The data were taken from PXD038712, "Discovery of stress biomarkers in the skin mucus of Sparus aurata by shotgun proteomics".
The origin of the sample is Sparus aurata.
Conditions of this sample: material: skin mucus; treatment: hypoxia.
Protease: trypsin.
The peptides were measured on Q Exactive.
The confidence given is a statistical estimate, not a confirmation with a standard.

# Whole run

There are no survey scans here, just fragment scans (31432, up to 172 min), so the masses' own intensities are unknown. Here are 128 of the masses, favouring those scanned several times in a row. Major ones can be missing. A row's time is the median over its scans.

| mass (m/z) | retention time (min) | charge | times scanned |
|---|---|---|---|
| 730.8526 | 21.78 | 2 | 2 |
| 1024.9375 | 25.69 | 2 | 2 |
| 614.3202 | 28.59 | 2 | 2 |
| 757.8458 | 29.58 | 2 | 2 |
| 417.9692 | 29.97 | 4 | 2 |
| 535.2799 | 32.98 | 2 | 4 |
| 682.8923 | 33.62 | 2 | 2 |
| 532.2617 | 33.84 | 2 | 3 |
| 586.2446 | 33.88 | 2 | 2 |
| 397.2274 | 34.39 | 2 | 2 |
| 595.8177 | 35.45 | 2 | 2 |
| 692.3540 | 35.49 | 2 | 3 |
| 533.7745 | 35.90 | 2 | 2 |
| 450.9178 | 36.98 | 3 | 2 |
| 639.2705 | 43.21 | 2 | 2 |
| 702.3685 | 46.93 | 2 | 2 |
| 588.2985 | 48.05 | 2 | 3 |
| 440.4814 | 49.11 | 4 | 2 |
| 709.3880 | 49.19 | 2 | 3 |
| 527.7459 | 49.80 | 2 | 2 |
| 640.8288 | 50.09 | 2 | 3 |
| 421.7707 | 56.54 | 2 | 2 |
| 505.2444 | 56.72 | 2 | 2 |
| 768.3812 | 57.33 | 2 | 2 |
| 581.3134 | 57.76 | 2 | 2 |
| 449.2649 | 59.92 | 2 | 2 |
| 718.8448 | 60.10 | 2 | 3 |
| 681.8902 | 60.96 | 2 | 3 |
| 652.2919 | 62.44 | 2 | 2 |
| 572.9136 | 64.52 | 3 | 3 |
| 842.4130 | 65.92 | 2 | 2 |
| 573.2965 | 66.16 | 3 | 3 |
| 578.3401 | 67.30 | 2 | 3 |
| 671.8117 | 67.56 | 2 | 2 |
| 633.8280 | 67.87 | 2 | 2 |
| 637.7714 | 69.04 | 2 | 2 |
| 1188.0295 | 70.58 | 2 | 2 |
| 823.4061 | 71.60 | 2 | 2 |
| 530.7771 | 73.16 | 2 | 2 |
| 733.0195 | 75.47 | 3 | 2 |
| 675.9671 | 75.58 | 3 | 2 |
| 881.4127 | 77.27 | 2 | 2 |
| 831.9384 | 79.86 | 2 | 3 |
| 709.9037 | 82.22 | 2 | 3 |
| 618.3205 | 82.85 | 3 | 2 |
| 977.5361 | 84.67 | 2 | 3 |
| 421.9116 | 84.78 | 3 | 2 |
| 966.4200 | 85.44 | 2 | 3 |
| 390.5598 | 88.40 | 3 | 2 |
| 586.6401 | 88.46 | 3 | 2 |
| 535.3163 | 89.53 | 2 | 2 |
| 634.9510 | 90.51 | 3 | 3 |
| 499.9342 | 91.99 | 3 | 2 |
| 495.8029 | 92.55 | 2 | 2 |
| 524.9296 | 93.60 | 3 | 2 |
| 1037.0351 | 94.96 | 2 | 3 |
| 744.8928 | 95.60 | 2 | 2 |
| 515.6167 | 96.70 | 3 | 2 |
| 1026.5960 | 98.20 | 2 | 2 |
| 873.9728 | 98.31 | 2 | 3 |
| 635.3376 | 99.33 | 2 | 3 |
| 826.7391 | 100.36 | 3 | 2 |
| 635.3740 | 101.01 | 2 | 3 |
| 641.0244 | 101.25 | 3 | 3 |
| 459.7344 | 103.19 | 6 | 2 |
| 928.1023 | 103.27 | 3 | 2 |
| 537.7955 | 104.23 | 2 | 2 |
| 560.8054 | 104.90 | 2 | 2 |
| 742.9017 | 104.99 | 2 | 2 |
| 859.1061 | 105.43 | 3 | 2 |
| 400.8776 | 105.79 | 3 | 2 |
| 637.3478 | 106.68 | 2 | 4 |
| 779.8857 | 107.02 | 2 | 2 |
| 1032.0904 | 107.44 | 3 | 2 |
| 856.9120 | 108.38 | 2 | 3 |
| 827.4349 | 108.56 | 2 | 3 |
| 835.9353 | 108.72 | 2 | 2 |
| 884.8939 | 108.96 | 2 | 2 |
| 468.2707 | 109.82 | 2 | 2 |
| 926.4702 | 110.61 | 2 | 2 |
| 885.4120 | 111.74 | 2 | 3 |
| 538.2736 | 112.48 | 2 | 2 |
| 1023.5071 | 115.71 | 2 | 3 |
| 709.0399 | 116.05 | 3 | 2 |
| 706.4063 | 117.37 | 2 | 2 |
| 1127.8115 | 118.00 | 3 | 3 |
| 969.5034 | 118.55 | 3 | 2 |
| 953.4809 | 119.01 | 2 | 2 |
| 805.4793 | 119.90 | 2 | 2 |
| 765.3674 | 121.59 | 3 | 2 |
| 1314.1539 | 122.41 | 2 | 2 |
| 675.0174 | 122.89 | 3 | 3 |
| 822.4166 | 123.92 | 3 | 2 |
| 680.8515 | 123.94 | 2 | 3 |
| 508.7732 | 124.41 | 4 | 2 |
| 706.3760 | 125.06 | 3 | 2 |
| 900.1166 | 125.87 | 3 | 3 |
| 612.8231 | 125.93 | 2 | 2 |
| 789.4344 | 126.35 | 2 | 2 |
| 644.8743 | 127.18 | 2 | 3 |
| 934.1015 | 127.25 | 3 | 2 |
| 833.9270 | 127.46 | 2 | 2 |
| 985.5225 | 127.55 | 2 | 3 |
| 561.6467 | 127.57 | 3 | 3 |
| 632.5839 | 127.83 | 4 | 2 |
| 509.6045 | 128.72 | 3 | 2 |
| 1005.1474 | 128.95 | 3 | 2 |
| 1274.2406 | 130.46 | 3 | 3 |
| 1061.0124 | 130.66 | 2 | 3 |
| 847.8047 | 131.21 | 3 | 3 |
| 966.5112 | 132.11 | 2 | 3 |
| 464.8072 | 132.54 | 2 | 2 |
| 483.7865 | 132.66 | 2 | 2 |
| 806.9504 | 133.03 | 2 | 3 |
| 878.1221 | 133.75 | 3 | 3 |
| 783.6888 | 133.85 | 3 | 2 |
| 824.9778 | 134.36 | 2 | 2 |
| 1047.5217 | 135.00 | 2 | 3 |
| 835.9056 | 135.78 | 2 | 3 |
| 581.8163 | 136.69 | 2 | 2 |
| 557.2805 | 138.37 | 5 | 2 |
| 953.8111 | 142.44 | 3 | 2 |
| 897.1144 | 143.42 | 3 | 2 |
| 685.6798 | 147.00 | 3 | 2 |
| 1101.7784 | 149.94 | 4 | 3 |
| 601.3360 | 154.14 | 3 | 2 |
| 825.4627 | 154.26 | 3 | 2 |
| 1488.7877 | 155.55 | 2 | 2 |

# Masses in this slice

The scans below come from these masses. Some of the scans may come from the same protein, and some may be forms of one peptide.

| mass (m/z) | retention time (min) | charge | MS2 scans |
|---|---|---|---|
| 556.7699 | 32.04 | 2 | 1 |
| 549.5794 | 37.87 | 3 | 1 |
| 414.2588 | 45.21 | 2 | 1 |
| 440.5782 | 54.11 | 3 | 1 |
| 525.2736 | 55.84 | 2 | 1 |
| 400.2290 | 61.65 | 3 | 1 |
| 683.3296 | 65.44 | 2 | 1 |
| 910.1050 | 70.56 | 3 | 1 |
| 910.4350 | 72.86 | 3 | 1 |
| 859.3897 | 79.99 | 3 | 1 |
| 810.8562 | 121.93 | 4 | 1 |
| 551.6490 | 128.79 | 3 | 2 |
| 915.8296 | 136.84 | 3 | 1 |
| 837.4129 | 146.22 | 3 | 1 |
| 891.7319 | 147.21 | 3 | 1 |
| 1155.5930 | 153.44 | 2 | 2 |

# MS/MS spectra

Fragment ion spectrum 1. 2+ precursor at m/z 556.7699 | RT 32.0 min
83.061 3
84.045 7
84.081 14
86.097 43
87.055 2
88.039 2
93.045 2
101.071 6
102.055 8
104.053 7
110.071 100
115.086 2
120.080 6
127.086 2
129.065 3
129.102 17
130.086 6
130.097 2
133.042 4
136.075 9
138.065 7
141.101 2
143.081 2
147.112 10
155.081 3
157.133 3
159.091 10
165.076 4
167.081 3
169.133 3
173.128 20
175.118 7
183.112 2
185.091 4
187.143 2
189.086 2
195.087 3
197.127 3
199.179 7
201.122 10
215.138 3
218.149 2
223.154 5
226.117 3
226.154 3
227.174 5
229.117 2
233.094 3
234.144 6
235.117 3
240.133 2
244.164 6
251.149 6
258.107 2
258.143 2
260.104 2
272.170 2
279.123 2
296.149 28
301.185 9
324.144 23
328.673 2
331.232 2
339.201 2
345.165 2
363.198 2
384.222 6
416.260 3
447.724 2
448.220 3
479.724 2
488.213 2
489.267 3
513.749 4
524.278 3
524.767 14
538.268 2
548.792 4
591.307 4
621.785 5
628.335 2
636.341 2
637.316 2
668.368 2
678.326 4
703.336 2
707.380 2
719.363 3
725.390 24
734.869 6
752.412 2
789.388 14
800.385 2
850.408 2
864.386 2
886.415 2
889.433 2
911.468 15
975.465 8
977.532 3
Likeliest peptide: HWGGNIM[+15.9949]GPK
Reliability: high
From: 60S ribosomal protein L7a (RPL7A, A0A671W8S7)
Peaks accounted for:
| m/z | ion |
|---|---|
| 84.081 | imm(K-NH3) |
| 86.097 | imm(L/I) |
| 87.055 | imm(N) |
| 104.053 | imm(M) |
| 110.071 | imm(H) |
| 127.086 | GP-CO internal |
| 129.102 | y1-H2O |
| 130.086 | y1-NH3 |
| 147.112 | y1 |
| 155.081 | GP internal |
| 159.091 | imm(W) |
| 226.154 | y2-H2O |
| 244.164 | y2 |
| 296.149 | a2 |
| 301.185 | y3 |
| 324.144 | b2 |
| 384.222 | y4-CH4SO |
| 448.220 | y4 |
| 479.724 | y9-NH3^2 |
| 524.767 | precursor-CH4SO^2 |
| 668.368 | y7-CH4SO |
| 725.390 | y8-CH4SO |
| 789.388 | y8 |
| 911.468 | y9-CH4SO |
| 975.465 | y9 |

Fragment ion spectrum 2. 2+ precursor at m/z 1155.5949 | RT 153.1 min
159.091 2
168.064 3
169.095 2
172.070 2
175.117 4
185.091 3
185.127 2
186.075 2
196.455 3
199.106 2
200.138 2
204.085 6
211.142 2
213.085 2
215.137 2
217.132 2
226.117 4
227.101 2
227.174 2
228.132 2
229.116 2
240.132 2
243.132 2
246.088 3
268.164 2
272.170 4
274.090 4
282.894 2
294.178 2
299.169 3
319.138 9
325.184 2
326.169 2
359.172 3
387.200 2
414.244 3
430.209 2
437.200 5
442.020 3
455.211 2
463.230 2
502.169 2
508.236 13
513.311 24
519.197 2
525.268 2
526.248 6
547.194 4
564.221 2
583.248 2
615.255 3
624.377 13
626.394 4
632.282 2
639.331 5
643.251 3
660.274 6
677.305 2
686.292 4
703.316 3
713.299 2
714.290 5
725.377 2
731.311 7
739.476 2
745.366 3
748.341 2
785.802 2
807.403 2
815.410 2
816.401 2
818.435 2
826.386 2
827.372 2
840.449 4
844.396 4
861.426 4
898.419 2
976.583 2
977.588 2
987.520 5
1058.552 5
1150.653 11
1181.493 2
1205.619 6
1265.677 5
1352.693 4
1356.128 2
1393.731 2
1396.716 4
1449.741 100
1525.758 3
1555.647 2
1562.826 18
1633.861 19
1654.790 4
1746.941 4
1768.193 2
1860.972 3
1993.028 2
Likeliest peptide: NGFMNLALPFFAFSEPIAAPR
Reliability: high
From: E1 ubiquitin-activating enzyme (uba1, A0A671UQN0)
Peaks accounted for:
| m/z | ion |
|---|---|
| 169.095 | AP internal |
| 172.070 | b2 |
| 175.117 | y1 |
| 185.127 | LA internal |
| 199.106 | EP-CO internal |
| 200.138 | NL-CO internal |
| 211.142 | LP internal |
| 227.101 | EP internal |
| 228.132 | NL internal |
| 240.132 | AAP internal |
| 246.088 | MN internal |
| 272.170 | y2 |
| 299.169 | NLA internal |
| 319.138 | b3 |
| 359.172 | MNL internal |
| 414.244 | y4 |
| 430.209 | MNLA internal |
| 463.230 | PFFA internal |
| 547.194 | b5-NH3 |
| 564.221 | b5 |
| 624.377 | y6 |
| 660.274 | b6-NH3 |
| 677.305 | b6 |
| 725.377 | y13^2 |
| 731.311 | b7-NH3 |
| 748.341 | b7 |
| 840.449 | y8 |
| 844.396 | b8-NH3 |
| 861.426 | b8 |
| 987.520 | y9 |
| 1058.552 | y10 |
| 1205.619 | y11 |
| 1352.693 | y12 |
| 1449.741 | y13 |
| 1562.826 | y14 |
| 1633.861 | y15 |
| 1746.941 | y16 |
| 1860.972 | y17 |

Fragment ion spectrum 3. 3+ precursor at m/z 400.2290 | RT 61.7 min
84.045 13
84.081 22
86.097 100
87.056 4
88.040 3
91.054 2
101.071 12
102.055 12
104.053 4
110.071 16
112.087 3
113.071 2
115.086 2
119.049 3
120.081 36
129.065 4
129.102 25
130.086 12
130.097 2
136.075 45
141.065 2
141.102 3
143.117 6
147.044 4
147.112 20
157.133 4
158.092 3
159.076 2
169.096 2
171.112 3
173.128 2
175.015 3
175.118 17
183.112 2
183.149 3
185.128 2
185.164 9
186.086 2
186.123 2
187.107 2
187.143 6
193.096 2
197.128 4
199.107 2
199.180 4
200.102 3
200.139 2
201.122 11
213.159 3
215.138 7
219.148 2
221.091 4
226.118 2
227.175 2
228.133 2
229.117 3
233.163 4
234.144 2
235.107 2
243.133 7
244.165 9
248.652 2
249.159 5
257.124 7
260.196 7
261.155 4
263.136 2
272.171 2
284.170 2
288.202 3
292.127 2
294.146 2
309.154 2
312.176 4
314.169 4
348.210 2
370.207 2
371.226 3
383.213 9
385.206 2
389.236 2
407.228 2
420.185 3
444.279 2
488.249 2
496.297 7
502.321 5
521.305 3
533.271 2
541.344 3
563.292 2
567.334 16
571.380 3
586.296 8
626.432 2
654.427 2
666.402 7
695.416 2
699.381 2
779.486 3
Likeliest peptide: YGAQLVALAHR
Reliability: high
From: DNA replication licensing factor MCM7 (MCM7, A0A671XX92)
Peaks accounted for:
| m/z | ion |
|---|---|
| 84.045 | imm(Q-NH3) |
| 86.097 | imm(L/I) |
| 101.071 | imm(Q) |
| 110.071 | imm(H) |
| 112.087 | imm(R-NH3) |
| 136.075 | imm(Y) |
| 158.092 | y1-NH3 |
| 175.118 | y1 |
| 193.096 | a2 |
| 221.091 | b2 |
| 248.652 | y4^2 |
| 257.124 | GAQ internal |
| 284.170 | y5^2 |
| 292.127 | b3 |
| 312.176 | y2 |
| 370.207 | GAQL internal |
| 383.213 | y3 |
| 420.185 | b4 |
| 496.297 | y4 |
| 533.271 | b5 |
| 567.334 | y5 |
| 666.402 | y6 |
| 779.486 | y7 |

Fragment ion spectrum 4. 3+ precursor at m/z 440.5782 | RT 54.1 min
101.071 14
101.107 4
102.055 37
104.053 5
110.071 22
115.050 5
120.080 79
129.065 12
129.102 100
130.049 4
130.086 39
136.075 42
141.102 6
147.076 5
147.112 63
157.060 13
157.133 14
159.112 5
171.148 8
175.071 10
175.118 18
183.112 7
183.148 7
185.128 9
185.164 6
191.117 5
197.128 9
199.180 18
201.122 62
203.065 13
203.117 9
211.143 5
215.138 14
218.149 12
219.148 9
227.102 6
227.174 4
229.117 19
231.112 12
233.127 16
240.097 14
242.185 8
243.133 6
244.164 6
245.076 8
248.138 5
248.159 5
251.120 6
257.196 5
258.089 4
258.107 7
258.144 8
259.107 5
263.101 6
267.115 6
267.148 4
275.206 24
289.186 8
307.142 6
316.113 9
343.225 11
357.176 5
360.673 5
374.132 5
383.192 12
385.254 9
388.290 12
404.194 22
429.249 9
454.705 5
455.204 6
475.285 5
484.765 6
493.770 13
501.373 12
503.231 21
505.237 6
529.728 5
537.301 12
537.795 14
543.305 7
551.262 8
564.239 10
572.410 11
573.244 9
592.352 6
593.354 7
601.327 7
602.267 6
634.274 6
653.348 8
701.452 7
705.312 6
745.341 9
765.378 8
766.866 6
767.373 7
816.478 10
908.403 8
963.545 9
Likeliest peptide: VEQFDEALIKK
Reliability: high
From: E1 ubiquitin-activating enzyme (uba1, A0A671UQN0)
Peaks accounted for:
| m/z | ion |
|---|---|
| 101.071 | imm(Q) |
| 101.107 | imm(K) |
| 102.055 | imm(E) |
| 120.080 | imm(F) |
| 129.102 | y1-H2O |
| 130.086 | y1-NH3 |
| 147.112 | y1 |
| 201.122 | a2 |
| 229.117 | b2 |
| 257.196 | y2-H2O |
| 275.206 | y2 |
| 316.113 | DEA internal |
| 357.176 | b3 |
| 388.290 | y3 |
| 501.373 | y4 |
| 537.301 | y9-H2O^2 |
| 537.795 | y9-NH3^2 |
| 572.410 | y5 |
| 701.452 | y6 |
| 816.478 | y7 |
| 963.545 | y8 |
Looks chimeric with: SDIPYGHFPC[+57.0215]K (3+), giving b2 203.065, y2 307.142, y3 404.194, y4 551.262, y6 745.341, y7 908.403

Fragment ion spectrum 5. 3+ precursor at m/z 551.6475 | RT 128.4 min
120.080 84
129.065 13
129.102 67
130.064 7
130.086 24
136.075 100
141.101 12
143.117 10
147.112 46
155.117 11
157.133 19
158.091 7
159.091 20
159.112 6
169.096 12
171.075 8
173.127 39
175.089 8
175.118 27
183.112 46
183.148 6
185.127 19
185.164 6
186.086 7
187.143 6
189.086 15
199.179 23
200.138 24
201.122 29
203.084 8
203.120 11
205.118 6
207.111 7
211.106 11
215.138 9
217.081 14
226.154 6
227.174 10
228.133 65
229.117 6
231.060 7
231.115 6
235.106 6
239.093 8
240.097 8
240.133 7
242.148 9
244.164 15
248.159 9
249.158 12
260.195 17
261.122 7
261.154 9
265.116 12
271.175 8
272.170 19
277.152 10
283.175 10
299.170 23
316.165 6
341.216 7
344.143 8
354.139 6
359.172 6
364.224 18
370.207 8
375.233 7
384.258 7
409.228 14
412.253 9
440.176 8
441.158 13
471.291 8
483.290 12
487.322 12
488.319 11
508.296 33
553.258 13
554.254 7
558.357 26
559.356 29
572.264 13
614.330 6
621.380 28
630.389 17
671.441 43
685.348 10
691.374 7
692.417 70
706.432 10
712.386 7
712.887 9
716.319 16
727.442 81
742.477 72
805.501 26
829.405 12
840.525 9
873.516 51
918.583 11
Likeliest peptide: SIEQNIQLPAALLSR
Reliability: high
From: DNA replication licensing factor MCM7 (MCM7, A0A671XX92)
Peaks accounted for:
| m/z | ion |
|---|---|
| 158.091 | y1-NH3 |
| 173.127 | a2 |
| 175.118 | y1 |
| 183.112 | b2-H2O |
| 201.122 | b2 |
| 240.133 | PAA internal |
| 271.175 | y5-H2O^2 |
| 364.224 | y7^2 |
| 375.233 | y3 |
| 412.253 | y8-NH3^2 |
| 471.291 | y4-NH3 |
| 488.319 | y4 |
| 554.254 | b5-H2O |
| 559.356 | y5 |
| 572.264 | b5 |
| 630.389 | y6 |
| 685.348 | b6 |
| 727.442 | y7 |
| 840.525 | y8 |
Looks chimeric with: AGVMALANILK (2+), giving b2 129.065, y1 147.112, b3 228.133, y2 260.195, b4 359.172, y4 487.322, y5 558.357, b7 614.330, y6 671.441, y7 742.477, y8 873.516

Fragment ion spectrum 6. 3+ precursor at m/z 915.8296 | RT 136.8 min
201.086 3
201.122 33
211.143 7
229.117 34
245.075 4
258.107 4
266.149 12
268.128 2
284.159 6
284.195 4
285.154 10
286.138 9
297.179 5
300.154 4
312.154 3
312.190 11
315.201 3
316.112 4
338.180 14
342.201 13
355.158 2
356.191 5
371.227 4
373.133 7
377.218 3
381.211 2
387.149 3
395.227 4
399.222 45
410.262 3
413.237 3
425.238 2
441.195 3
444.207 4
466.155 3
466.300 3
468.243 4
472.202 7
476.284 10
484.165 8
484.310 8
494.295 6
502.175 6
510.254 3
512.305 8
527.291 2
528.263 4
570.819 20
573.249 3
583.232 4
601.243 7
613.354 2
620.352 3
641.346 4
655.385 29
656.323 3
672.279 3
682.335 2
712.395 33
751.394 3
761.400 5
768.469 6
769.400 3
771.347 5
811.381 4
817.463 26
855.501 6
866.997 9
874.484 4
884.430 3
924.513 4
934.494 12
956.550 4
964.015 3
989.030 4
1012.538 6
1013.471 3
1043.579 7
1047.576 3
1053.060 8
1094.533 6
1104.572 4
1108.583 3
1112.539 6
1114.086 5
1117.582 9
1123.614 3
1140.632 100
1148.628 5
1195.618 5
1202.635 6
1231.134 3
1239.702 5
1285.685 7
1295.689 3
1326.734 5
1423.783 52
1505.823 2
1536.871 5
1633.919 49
Likeliest peptide: DLLGIEGAEDVPLPSVPSTSLPSRPAK
Reliability: high
From: Charged multivesicular body protein 4c-like (chmp4ba, A0A671UQ97)
Peaks accounted for:
| m/z | ion |
|---|---|
| 201.086 | AE internal |
| 201.122 | a2 |
| 211.143 | PL internal |
| 229.117 | b2 |
| 245.075 | ED internal |
| 258.107 | EGA internal |
| 266.149 | PSV-H2O internal |
| 268.128 | PST-H2O internal |
| 284.159 | PSV internal |
| 284.195 | LLG internal |
| 286.138 | PST internal |
| 300.154 | GIE internal |
| 312.154 | DVP internal |
| 315.201 | y3 |
| 316.112 | AED internal |
| 342.201 | b3 |
| 371.227 | a4 |
| 373.133 | GAED internal |
| 381.211 | b4-H2O |
| 387.149 | EGAE internal |
| 395.227 | PLPS internal |
| 399.222 | b4 |
| 413.237 | LGIE internal |
| 425.238 | DVPL internal |
| 441.195 | EDVP internal |
| 468.243 | PSVPS internal |
| 484.310 | a5 |
| 494.295 | b5-H2O |
| 512.305 | b5 |
| 570.819 | y11^2 |
| 613.354 | a6 |
| 620.352 | y12^2 |
| 641.346 | b6 |
| 655.385 | y6 |
| 712.395 | y14^2 |
| 751.394 | b8-H2O |
| 768.469 | y7 |
| 769.400 | b8 |
| 817.463 | y16^2 |
| 855.501 | y8 |
| 866.997 | y17^2 |
| 924.513 | y18^2 |
| 956.550 | y9 |
| 989.030 | y19^2 |
| 1013.471 | b10 |
| 1043.579 | y10 |
| 1053.060 | y21^2 |
| 1094.533 | b11-H2O |
| 1108.583 | y22-H2O^2 |
| 1112.539 | b11 |
| 1117.582 | y22^2 |
| 1123.614 | y11-NH3 |
| 1140.632 | y11 |
| 1202.635 | y24^2 |
| 1239.702 | y12 |
| 1326.734 | y13 |
| 1423.783 | y14 |
| 1536.871 | y15 |
| 1633.919 | y16 |

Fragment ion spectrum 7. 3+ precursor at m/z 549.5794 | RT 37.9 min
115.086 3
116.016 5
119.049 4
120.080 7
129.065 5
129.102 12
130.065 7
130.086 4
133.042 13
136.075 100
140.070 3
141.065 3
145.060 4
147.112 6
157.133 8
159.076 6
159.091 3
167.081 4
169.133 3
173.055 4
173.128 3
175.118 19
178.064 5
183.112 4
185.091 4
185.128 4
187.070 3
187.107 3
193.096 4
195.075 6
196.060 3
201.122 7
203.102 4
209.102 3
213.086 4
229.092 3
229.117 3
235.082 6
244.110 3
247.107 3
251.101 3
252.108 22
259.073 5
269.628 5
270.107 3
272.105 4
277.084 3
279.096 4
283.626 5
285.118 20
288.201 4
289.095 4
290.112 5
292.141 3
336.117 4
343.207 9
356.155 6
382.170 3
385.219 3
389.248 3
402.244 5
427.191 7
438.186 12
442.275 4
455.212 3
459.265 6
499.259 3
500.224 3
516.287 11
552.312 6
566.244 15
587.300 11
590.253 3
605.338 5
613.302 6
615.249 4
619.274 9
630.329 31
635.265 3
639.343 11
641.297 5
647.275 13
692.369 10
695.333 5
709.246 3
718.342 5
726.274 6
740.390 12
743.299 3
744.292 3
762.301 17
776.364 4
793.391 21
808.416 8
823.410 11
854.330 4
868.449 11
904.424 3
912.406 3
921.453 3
Likeliest peptide: NHWQC[+57.0215]QYNNNIR
Reliability: high
From: E1 ubiquitin-activating enzyme (uba1, A0A671UQN0)
Peaks accounted for:
| m/z | ion |
|---|---|
| 133.042 | imm(C(cam)) |
| 136.075 | imm(Y) |
| 159.091 | imm(W) |
| 175.118 | y1 |
| 229.092 | NN internal |
| 235.082 | b2-NH3 |
| 252.108 | b2 |
| 283.626 | b4^2 |
| 288.201 | y2 |
| 289.095 | QC[+57.0215] internal |
| 385.219 | y3-NH3 |
| 402.244 | y3 |
| 438.186 | b3 |
| 499.259 | y4-NH3 |
| 516.287 | y4 |
| 566.244 | b4 |
| 613.302 | y5-NH3 |
| 630.329 | y5 |
| 709.246 | b5-NH3 |
| 726.274 | b5 |
| 776.364 | y6-NH3 |
| 793.391 | y6 |
| 854.330 | b6 |
| 904.424 | y7-NH3 |
| 921.453 | y7 |
Looks chimeric with: DGYDGYAAHE (2+), giving b2 173.055, y2 285.118, b3 336.117, y3 356.155, y4 427.191, y5 590.253, y6 647.275, y7 762.301

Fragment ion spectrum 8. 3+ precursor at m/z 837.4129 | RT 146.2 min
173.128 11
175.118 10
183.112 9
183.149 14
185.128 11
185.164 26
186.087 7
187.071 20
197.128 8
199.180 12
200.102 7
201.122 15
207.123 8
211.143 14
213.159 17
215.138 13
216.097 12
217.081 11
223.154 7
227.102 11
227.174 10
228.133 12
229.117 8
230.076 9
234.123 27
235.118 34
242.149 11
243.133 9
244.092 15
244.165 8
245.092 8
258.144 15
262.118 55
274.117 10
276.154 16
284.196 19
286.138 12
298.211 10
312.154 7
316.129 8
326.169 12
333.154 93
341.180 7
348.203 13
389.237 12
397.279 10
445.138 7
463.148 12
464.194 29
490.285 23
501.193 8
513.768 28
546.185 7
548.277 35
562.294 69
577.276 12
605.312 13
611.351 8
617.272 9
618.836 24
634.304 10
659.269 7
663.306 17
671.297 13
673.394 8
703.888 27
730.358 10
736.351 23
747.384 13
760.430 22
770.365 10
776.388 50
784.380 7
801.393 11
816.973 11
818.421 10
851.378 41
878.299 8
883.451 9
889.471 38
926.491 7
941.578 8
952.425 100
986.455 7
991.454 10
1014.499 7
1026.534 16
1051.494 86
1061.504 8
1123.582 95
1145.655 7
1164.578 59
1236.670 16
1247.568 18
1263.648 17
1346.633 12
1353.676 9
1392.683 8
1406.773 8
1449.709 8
Likeliest peptide: NFAMIGLAGGEGEVIVTDMDTIEK
Reliability: high
From: E1 ubiquitin-activating enzyme (uba1, A0A671UQN0)
Peaks accounted for:
| m/z | ion |
|---|---|
| 173.128 | VT-CO internal |
| 183.112 | VT-H2O internal |
| 185.128 | LA internal |
| 185.164 | VI-CO internal |
| 186.087 | AGG internal |
| 187.071 | GE internal |
| 197.128 | TI-H2O internal |
| 201.122 | VT internal |
| 213.159 | VI internal |
| 215.138 | TI internal |
| 217.081 | TD internal |
| 229.117 | EV internal |
| 234.123 | a2 |
| 242.149 | GLA internal |
| 243.133 | IE internal |
| 244.092 | GGE internal |
| 245.092 | b2-NH3 |
| 258.144 | y2-H2O |
| 262.118 | b2 |
| 276.154 | y2 |
| 284.196 | IGL internal |
| 286.138 | GEV internal |
| 316.129 | b3-NH3 |
| 333.154 | b3 |
| 389.237 | y3 |
| 463.148 | TDMD internal |
| 464.194 | b4 |
| 490.285 | y4 |
| 577.276 | b5 |
| 605.312 | y5 |
| 617.272 | b6-NH3 |
| 634.304 | b6 |
| 730.358 | b7-NH3 |
| 736.351 | y6 |
| 747.384 | b7 |
| 801.393 | b8-NH3 |
| 818.421 | b8 |
| 851.378 | y7 |
| 952.425 | y8 |
| 1051.494 | y9 |
| 1061.504 | b11 |
| 1164.578 | y10 |
| 1247.568 | b13 |
| 1263.648 | y11 |
| 1346.633 | b14 |
| 1392.683 | y12 |
| 1449.709 | y13 |

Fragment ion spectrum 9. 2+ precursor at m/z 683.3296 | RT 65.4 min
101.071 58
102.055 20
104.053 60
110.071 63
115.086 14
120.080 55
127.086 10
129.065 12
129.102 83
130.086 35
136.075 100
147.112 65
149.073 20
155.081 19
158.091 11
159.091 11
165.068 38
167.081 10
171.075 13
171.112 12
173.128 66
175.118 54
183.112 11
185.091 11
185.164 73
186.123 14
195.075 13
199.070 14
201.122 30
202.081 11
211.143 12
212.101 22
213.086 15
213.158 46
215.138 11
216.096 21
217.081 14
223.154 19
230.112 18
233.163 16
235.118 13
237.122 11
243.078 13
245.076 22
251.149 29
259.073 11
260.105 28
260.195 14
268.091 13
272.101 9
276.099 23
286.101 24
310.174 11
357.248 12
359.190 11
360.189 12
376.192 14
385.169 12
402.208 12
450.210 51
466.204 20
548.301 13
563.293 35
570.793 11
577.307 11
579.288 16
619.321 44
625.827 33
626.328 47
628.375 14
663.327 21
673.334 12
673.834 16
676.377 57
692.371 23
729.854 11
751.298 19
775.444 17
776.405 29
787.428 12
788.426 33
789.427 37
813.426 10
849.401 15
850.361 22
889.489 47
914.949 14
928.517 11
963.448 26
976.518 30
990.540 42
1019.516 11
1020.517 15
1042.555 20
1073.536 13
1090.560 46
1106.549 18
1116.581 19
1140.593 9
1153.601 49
Likeliest peptide: M[+15.9949]QNSNVLISGMR
Reliability: fairly high
From: E1 ubiquitin-activating enzyme (uba1, A0A671UQN0)
Peaks accounted for:
| m/z | ion |
|---|---|
| 101.071 | imm(Q) |
| 104.053 | imm(M) |
| 158.091 | y1-NH3 |
| 175.118 | y1 |
| 212.101 | b2-CH4SO |
| 259.073 | b2-NH3 |
| 276.099 | b2 |
| 450.210 | y4 |
| 563.293 | y5 |
| 676.377 | y6 |
| 775.444 | y7 |
| 889.489 | y8 |
| 976.518 | y9 |
| 1073.536 | y10-NH3 |
| 1090.560 | y10 |
Looks chimeric with: VLYTLLDSEGKK (2+), giving y1 147.112, b2 213.158, y5 548.301, y6 663.327, y7 776.405, y9 990.540, y10 1153.601

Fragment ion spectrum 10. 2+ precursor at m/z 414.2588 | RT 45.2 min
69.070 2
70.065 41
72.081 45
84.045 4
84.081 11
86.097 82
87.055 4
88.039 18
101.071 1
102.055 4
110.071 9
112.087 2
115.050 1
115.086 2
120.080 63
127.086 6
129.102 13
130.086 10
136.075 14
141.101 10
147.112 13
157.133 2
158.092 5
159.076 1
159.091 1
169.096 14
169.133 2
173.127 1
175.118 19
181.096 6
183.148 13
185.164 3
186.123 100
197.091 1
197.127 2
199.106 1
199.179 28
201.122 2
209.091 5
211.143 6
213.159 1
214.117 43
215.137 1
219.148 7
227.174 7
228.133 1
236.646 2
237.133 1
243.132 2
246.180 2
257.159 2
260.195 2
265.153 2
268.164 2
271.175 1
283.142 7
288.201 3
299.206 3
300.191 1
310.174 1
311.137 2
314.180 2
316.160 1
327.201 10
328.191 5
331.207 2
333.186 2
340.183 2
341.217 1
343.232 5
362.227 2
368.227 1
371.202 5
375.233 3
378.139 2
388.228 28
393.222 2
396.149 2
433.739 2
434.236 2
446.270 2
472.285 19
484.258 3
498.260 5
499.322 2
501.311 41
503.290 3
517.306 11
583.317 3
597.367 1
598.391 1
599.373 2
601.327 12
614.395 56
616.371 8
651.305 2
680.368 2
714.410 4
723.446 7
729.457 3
Likeliest peptide: NVILGGVR
Reliability: high
From: E1 ubiquitin-activating enzyme (uba1, A0A671UQN0)
Peaks accounted for:
| m/z | ion |
|---|---|
| 72.081 | imm(V) |
| 86.097 | imm(L/I) |
| 87.055 | a1 |
| 112.087 | imm(R-NH3) |
| 115.050 | GG internal |
| 158.092 | y1-NH3 |
| 175.118 | y1 |
| 185.164 | VI-CO internal |
| 186.123 | a2 |
| 197.091 | b2-NH3 |
| 199.179 | IL-CO internal |
| 213.159 | VI internal |
| 214.117 | b2 |
| 227.174 | IL internal |
| 228.133 | LGG internal |
| 257.159 | y2-NH3 |
| 299.206 | a3 |
| 310.174 | b3-NH3 |
| 314.180 | y3-NH3 |
| 327.201 | b3 |
| 331.207 | y3 |
| 341.217 | ILGG internal |
| 371.202 | y4-NH3 |
| 388.228 | y4 |
| 501.311 | y5 |
| 597.367 | y6-NH3 |
| 614.395 | y6 |

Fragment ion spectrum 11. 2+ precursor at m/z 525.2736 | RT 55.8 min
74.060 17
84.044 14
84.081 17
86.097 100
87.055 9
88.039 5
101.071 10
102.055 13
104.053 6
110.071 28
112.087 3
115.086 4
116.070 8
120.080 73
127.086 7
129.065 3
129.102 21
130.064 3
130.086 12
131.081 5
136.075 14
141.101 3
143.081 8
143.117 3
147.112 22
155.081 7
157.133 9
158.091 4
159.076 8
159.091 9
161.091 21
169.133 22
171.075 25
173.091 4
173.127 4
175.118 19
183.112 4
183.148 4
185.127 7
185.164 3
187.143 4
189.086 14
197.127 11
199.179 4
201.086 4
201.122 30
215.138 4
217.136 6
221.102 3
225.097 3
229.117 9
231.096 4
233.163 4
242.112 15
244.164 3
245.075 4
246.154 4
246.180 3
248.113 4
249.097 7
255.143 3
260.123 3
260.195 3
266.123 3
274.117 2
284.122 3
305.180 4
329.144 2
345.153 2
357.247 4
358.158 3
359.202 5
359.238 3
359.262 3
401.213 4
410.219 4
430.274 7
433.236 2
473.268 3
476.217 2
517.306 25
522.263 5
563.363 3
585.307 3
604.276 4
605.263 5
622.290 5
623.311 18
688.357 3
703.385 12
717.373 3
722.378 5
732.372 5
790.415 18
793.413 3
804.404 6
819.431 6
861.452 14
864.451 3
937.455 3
Likeliest peptide: TSASWSALAR
Reliability: high
From: Sodium/potassium-transporting ATPase subunit alpha (ATP1A1, A0A671YXN3)
Peaks accounted for:
| m/z | ion |
|---|---|
| 74.060 | a1 |
| 86.097 | imm(L/I) |
| 112.087 | imm(R-NH3) |
| 158.091 | y1-NH3 |
| 159.091 | imm(W) |
| 161.091 | a2 |
| 171.075 | b2-H2O |
| 175.118 | y1 |
| 189.086 | b2 |
| 242.112 | b3-H2O |
| 246.154 | y2 |
| 260.123 | b3 |
| 329.144 | b4-H2O |
| 345.153 | ASW internal |
| 359.238 | y3 |
| 430.274 | y4 |
| 517.306 | y5 |
| 703.385 | y6 |
| 790.415 | y7 |
| 861.452 | y8 |
Looks chimeric with: QHLNEFSNDELVK (3+), giving y1 147.112, y2 246.180, b2 266.123, y3 359.262, b5 622.290, y6 717.373, y7 804.404

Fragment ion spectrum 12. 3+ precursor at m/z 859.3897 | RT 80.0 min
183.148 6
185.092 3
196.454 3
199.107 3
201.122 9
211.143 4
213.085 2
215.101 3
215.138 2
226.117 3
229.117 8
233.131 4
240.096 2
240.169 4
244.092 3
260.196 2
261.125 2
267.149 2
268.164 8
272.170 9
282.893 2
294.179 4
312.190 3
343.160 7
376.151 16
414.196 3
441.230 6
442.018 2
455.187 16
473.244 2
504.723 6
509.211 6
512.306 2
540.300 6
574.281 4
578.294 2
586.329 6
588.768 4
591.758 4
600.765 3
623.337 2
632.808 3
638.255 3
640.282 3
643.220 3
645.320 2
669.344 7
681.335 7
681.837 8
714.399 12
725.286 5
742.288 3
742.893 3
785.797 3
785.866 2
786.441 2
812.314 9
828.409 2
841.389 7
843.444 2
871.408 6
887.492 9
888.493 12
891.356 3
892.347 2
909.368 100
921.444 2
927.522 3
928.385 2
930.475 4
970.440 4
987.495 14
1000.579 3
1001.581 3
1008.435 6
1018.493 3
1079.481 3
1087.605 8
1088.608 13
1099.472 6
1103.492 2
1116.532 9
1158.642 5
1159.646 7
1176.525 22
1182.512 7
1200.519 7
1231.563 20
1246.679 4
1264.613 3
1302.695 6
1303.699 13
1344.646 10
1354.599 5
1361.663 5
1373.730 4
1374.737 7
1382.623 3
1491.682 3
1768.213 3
Likeliest peptide: TVPITEVEGDEETPAVPSSESSC[+57.0215]R
Reliability: fairly high
From: Sperm associated antigen 1 (SPAG1, A0A671VBE9)
Peaks accounted for:
| m/z | ion |
|---|---|
| 201.122 | b2 |
| 268.164 | PAV internal |
| 294.179 | PIT-H2O internal |
| 312.190 | PIT internal |
| 441.230 | PITE internal |
| 455.187 | y8^2 |
| 504.723 | y9^2 |
| 509.211 | y4 |
| 512.306 | b5 |
| 540.300 | PITEV internal |
| 588.768 | y11^2 |
| 623.337 | b6-H2O |
| 638.255 | y5 |
| 669.344 | PITEVE internal |
| 725.286 | y6 |
| 812.314 | y7 |
| 891.356 | y8-H2O |
| 892.347 | y8-NH3 |
| 909.368 | y8 |
| 1008.435 | y9 |
| 1079.481 | y10 |
| 1176.525 | y11 |
| 1382.623 | b13-H2O |

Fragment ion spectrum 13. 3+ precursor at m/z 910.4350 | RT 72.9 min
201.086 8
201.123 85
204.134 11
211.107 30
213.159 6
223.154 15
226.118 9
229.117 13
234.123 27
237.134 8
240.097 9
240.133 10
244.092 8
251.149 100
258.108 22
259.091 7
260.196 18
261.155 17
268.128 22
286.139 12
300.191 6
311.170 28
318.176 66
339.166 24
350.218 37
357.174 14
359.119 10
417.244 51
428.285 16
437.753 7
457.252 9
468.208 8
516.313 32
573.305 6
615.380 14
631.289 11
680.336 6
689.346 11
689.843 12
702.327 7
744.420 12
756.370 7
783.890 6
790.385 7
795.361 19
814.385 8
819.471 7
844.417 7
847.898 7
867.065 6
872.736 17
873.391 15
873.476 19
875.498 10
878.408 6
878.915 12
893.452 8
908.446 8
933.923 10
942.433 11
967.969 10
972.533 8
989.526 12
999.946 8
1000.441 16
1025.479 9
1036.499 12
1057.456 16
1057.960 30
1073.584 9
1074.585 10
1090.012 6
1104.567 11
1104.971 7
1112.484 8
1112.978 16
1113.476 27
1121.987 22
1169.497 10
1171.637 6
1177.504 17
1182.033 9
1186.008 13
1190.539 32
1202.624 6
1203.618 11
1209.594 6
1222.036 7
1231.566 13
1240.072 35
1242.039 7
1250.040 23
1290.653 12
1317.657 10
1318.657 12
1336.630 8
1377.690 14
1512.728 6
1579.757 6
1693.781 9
Likeliest peptide: IHVSDQDLQNSN[+0.9840]SSVDDSRLEELK
Reliability: fairly high
From: E1 ubiquitin-activating enzyme (uba1, A0A671UQN0)
Peaks accounted for:
| m/z | ion |
|---|---|
| 223.154 | a2 |
| 251.149 | b2 |
| 260.196 | y2 |
| 350.218 | b3 |
| 357.174 | QDL internal |
| 359.119 | DQD internal |
| 437.753 | y7^2 |
| 680.336 | b6 |
| 689.346 | y12^2 |
| 689.843 | y12^2 13C |
| 795.361 | b7 |
| 872.736 | y23^3 |
| 908.446 | b8 |
| 967.969 | y17^2 |
| 989.526 | y8 |
| 1025.479 | y18^2 |
| 1036.499 | b9 |
| 1182.033 | y21-NH3^2 |
| 1190.539 | y21^2 |
| 1203.618 | y10 |
| 1231.566 | y22-NH3^2 |
| 1240.072 | y22^2 |
| 1290.653 | y11 |
| 1377.690 | y12 |
| 1579.757 | y14 |
| 1693.781 | y15 |

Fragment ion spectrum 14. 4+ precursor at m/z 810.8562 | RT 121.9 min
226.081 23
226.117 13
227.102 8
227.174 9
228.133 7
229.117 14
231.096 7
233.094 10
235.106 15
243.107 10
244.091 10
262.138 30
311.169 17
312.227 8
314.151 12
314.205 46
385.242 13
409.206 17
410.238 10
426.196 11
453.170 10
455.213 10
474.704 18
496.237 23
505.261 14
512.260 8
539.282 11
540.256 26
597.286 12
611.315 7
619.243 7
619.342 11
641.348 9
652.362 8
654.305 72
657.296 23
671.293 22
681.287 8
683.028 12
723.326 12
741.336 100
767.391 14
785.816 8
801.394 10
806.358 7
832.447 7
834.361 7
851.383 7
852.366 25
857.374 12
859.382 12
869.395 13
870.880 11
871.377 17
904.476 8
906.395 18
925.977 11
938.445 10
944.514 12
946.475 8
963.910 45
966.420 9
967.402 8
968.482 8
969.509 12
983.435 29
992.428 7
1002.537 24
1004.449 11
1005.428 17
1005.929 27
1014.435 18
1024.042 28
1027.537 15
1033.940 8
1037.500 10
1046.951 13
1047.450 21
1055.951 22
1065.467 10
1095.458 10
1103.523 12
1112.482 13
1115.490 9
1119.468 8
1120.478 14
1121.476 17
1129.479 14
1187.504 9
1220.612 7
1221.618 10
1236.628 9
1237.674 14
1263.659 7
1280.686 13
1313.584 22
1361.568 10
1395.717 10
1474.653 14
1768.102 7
Likeliest peptide: MTVAHMWFDNQIHEADTTENQSGTSFDK
Reliability: high
From: Sodium/potassium-transporting ATPase subunit alpha (ATP1A1, A0A671YXN3)
Peaks accounted for:
| m/z | ion |
|---|---|
| 226.081 | EN-H2O internal |
| 231.096 | TE internal |
| 233.094 | b2 |
| 235.106 | SF internal |
| 243.107 | NQ internal |
| 244.091 | EN internal |
| 262.138 | y2 |
| 314.151 | b3-H2O |
| 409.206 | y3 |
| 426.196 | y8-H2O^2 |
| 453.170 | HEAD internal |
| 496.237 | y4 |
| 512.260 | a5 |
| 540.256 | b5 |
| 597.286 | y5 |
| 654.305 | y6 |
| 671.293 | b6 |
| 681.287 | b11^2 |
| 723.326 | y7-H2O |
| 741.336 | y7 |
| 806.358 | b13^2 |
| 851.383 | y8-H2O |
| 852.366 | y8-NH3 |
| 857.374 | b7 |
| 869.395 | y8 |
| 870.880 | b14^2 |
| 871.377 | b14^2 13C |
| 906.395 | b15^2 |
| 963.910 | b16^2 |
| 983.435 | y9 |
| 1004.449 | b8 |
| 1005.428 | b17-H2O^2 |
| 1005.929 | b17-NH3^2 |
| 1014.435 | b17^2 |
| 1055.951 | b18-H2O^2 |
| 1095.458 | y10-NH3 |
| 1112.482 | y10 |
| 1119.468 | b9 |
| 1120.478 | b19-H2O^2 |
| 1129.479 | b19^2 |
| 1361.568 | b11 |
| 1474.653 | b12 |

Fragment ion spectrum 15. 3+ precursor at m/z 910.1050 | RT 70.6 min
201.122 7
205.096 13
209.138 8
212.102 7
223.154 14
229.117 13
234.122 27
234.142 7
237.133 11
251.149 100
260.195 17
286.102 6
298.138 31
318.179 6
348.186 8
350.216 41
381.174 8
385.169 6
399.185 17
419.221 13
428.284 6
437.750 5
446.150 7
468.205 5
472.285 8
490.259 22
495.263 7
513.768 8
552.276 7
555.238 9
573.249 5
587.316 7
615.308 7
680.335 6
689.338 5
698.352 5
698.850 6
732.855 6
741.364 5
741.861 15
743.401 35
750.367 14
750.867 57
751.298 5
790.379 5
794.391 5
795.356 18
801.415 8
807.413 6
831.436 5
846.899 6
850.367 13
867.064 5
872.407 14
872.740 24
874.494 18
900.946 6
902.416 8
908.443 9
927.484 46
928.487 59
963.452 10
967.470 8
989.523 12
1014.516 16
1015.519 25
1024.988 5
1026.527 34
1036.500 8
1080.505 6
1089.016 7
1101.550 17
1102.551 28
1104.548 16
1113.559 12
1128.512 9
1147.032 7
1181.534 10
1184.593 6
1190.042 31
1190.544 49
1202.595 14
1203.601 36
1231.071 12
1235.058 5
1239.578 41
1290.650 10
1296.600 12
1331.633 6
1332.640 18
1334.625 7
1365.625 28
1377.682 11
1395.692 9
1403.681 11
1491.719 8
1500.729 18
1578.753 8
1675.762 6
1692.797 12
Against scan 13, this peptide measures about 0.99 Da lighter. Shared peaks include scan 13's b8, b9, y2, y7^2, y8, y11, y12 and y12^2. Moved by the same mass, divided by the ion's charge: scan 13's y14 to 1578.753, y15 to 1692.797, y17^2 to 967.470, y18^2 to 1024.988, y21^2 to 1190.042.
Likeliest peptide: IHVSDQDLQNSNSSVDDSRLEELK
Reliability: high
From: E1 ubiquitin-activating enzyme (uba1, A0A671UQN0)
Peaks accounted for:
| m/z | ion |
|---|---|
| 223.154 | a2 |
| 251.149 | b2 |
| 260.195 | y2 |
| 350.216 | b3 |
| 437.750 | y7^2 |
| 446.150 | SDQD internal |
| 495.263 | y8^2 |
| 552.276 | b5 |
| 680.335 | b6 |
| 689.338 | y12^2 |
| 795.356 | b7 |
| 846.899 | y15^2 |
| 872.407 | y23^3 |
| 872.740 | y23^3 13C |
| 874.494 | y7 |
| 902.416 | y16-NH3^2 |
| 908.443 | b8 |
| 967.470 | y17^2 |
| 989.523 | y8 |
| 1024.988 | y18^2 |
| 1036.500 | b9 |
| 1080.505 | y19-NH3^2 |
| 1089.016 | y19^2 |
| 1104.548 | y9 |
| 1181.534 | y21-NH3^2 |
| 1190.042 | y21^2 |
| 1190.544 | y21^2 13C |
| 1231.071 | y22-NH3^2 |
| 1235.058 | b22^2 |
| 1239.578 | y22^2 |
| 1290.650 | y11 |
| 1377.682 | y12 |
| 1491.719 | y13 |
| 1578.753 | y14 |
| 1675.762 | y15-NH3 |
| 1692.797 | y15 |
Looks chimeric with: FGLPAETSSPSPGVAANSK (2+), giving b2 205.096, y2 234.142, b3 318.179, y3 348.186, y4 419.221, y5 490.259, b6 615.308, y8 743.401, y10 927.484, y11 1014.516, y12 1101.550, y13 1202.595, y14 1331.633

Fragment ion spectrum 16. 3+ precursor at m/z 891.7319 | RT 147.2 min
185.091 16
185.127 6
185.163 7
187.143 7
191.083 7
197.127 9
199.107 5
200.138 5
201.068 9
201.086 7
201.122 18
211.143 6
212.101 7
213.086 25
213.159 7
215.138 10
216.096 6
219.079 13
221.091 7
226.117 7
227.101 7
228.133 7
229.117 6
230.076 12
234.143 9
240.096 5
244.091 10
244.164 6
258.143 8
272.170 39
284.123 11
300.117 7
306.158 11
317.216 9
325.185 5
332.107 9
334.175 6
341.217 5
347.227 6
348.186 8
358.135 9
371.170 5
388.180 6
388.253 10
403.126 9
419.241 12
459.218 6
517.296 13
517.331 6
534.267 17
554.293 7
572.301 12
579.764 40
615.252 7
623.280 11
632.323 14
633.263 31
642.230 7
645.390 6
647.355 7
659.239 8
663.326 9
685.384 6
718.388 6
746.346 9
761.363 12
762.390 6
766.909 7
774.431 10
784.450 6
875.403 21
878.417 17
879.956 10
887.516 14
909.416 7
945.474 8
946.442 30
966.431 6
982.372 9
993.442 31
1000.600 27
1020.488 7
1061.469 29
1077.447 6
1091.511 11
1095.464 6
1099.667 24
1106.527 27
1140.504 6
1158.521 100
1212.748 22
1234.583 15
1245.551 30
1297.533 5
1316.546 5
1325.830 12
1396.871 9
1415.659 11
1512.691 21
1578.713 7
Likeliest peptide: MSMPSWFDIYGLSPDANEDEAGIK
Reliability: high
From: Acyl-protein thioesterase 1 (LYPLA1, A0A671TV42)
Peaks accounted for:
| m/z | ion |
|---|---|
| 191.083 | a2 |
| 201.068 | b2-H2O |
| 219.079 | b2 |
| 258.143 | GLS internal |
| 284.123 | PDA internal |
| 300.117 | SPD internal |
| 317.216 | y3 |
| 332.107 | b3-H2O |
| 334.175 | IYG internal |
| 371.170 | PSW internal |
| 388.253 | y4 |
| 517.296 | y5 |
| 579.764 | y11^2 |
| 623.280 | y12^2 |
| 632.323 | y6 |
| 633.263 | PSWFD internal |
| 642.230 | PDANED internal |
| 746.346 | PSWFDI internal |
| 761.363 | y7 |
| 875.403 | y8 |
| 946.442 | y9 |
| 982.372 | b8 |
| 1061.469 | y10 |
| 1077.447 | b9-H2O |
| 1095.464 | b9 |
| 1140.504 | y11-H2O |
| 1158.521 | y11 |
| 1245.551 | y12 |
| 1297.533 | b11-H2O |
| 1415.659 | y14 |
| 1578.713 | y15 |

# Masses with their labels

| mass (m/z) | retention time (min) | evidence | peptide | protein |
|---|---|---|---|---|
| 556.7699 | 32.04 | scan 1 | HWGGNIM[+15.9949]GPK | RPL7A |
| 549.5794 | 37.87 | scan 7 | NHWQC[+57.0215]QYNNNIR | uba1 |
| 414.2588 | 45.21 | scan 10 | NVILGGVR | uba1 |
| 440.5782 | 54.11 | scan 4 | VEQFDEALIKK | uba1 |
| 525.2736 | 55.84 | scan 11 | TSASWSALAR | ATP1A1 |
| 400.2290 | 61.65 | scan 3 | YGAQLVALAHR | MCM7 |
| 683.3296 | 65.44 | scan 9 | M[+15.9949]QNSNVLISGMR | uba1 |
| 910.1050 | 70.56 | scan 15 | IHVSDQDLQNSNSSVDDSRLEELK | uba1 |
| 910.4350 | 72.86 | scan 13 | IHVSDQDLQNSN[+0.9840]SSVDDSRLEELK | uba1 |
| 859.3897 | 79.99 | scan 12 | TVPITEVEGDEETPAVPSSESSC[+57.0215]R | SPAG1 |
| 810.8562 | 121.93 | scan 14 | MTVAHMWFDNQIHEADTTENQSGTSFDK | ATP1A1 |
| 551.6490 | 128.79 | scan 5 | SIEQNIQLPAALLSR | MCM7 |
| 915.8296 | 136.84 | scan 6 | DLLGIEGAEDVPLPSVPSTSLPSRPAK | chmp4ba |
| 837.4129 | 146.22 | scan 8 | NFAMIGLAGGEGEVIVTDMDTIEK | uba1 |
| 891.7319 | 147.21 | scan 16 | MSMPSWFDIYGLSPDANEDEAGIK | LYPLA1 |
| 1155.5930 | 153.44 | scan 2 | NGFMNLALPFFAFSEPIAAPR | uba1 |

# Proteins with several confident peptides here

- Scans 2, 4, 7, 8, 9, 10, 13 and 15: 7 peptides of E1 ubiquitin-activating enzyme (uba1, A0A671UQN0). These scans cover residues 103-114, 123-130, 408-418, 520-543, 745-756, 840-863 and 956-976 of its 1090 residues.
- Scans 3 and 5: 2 peptides of DNA replication licensing factor MCM7 (MCM7, A0A671XX92). These scans cover residues 34-44 and 501-515 of its 728 residues.
- Scans 11 and 14: 2 peptides of Sodium/potassium-transporting ATPase subunit alpha (ATP1A1, A0A671YXN3). These scans cover residues 385-422 of its 1022 residues.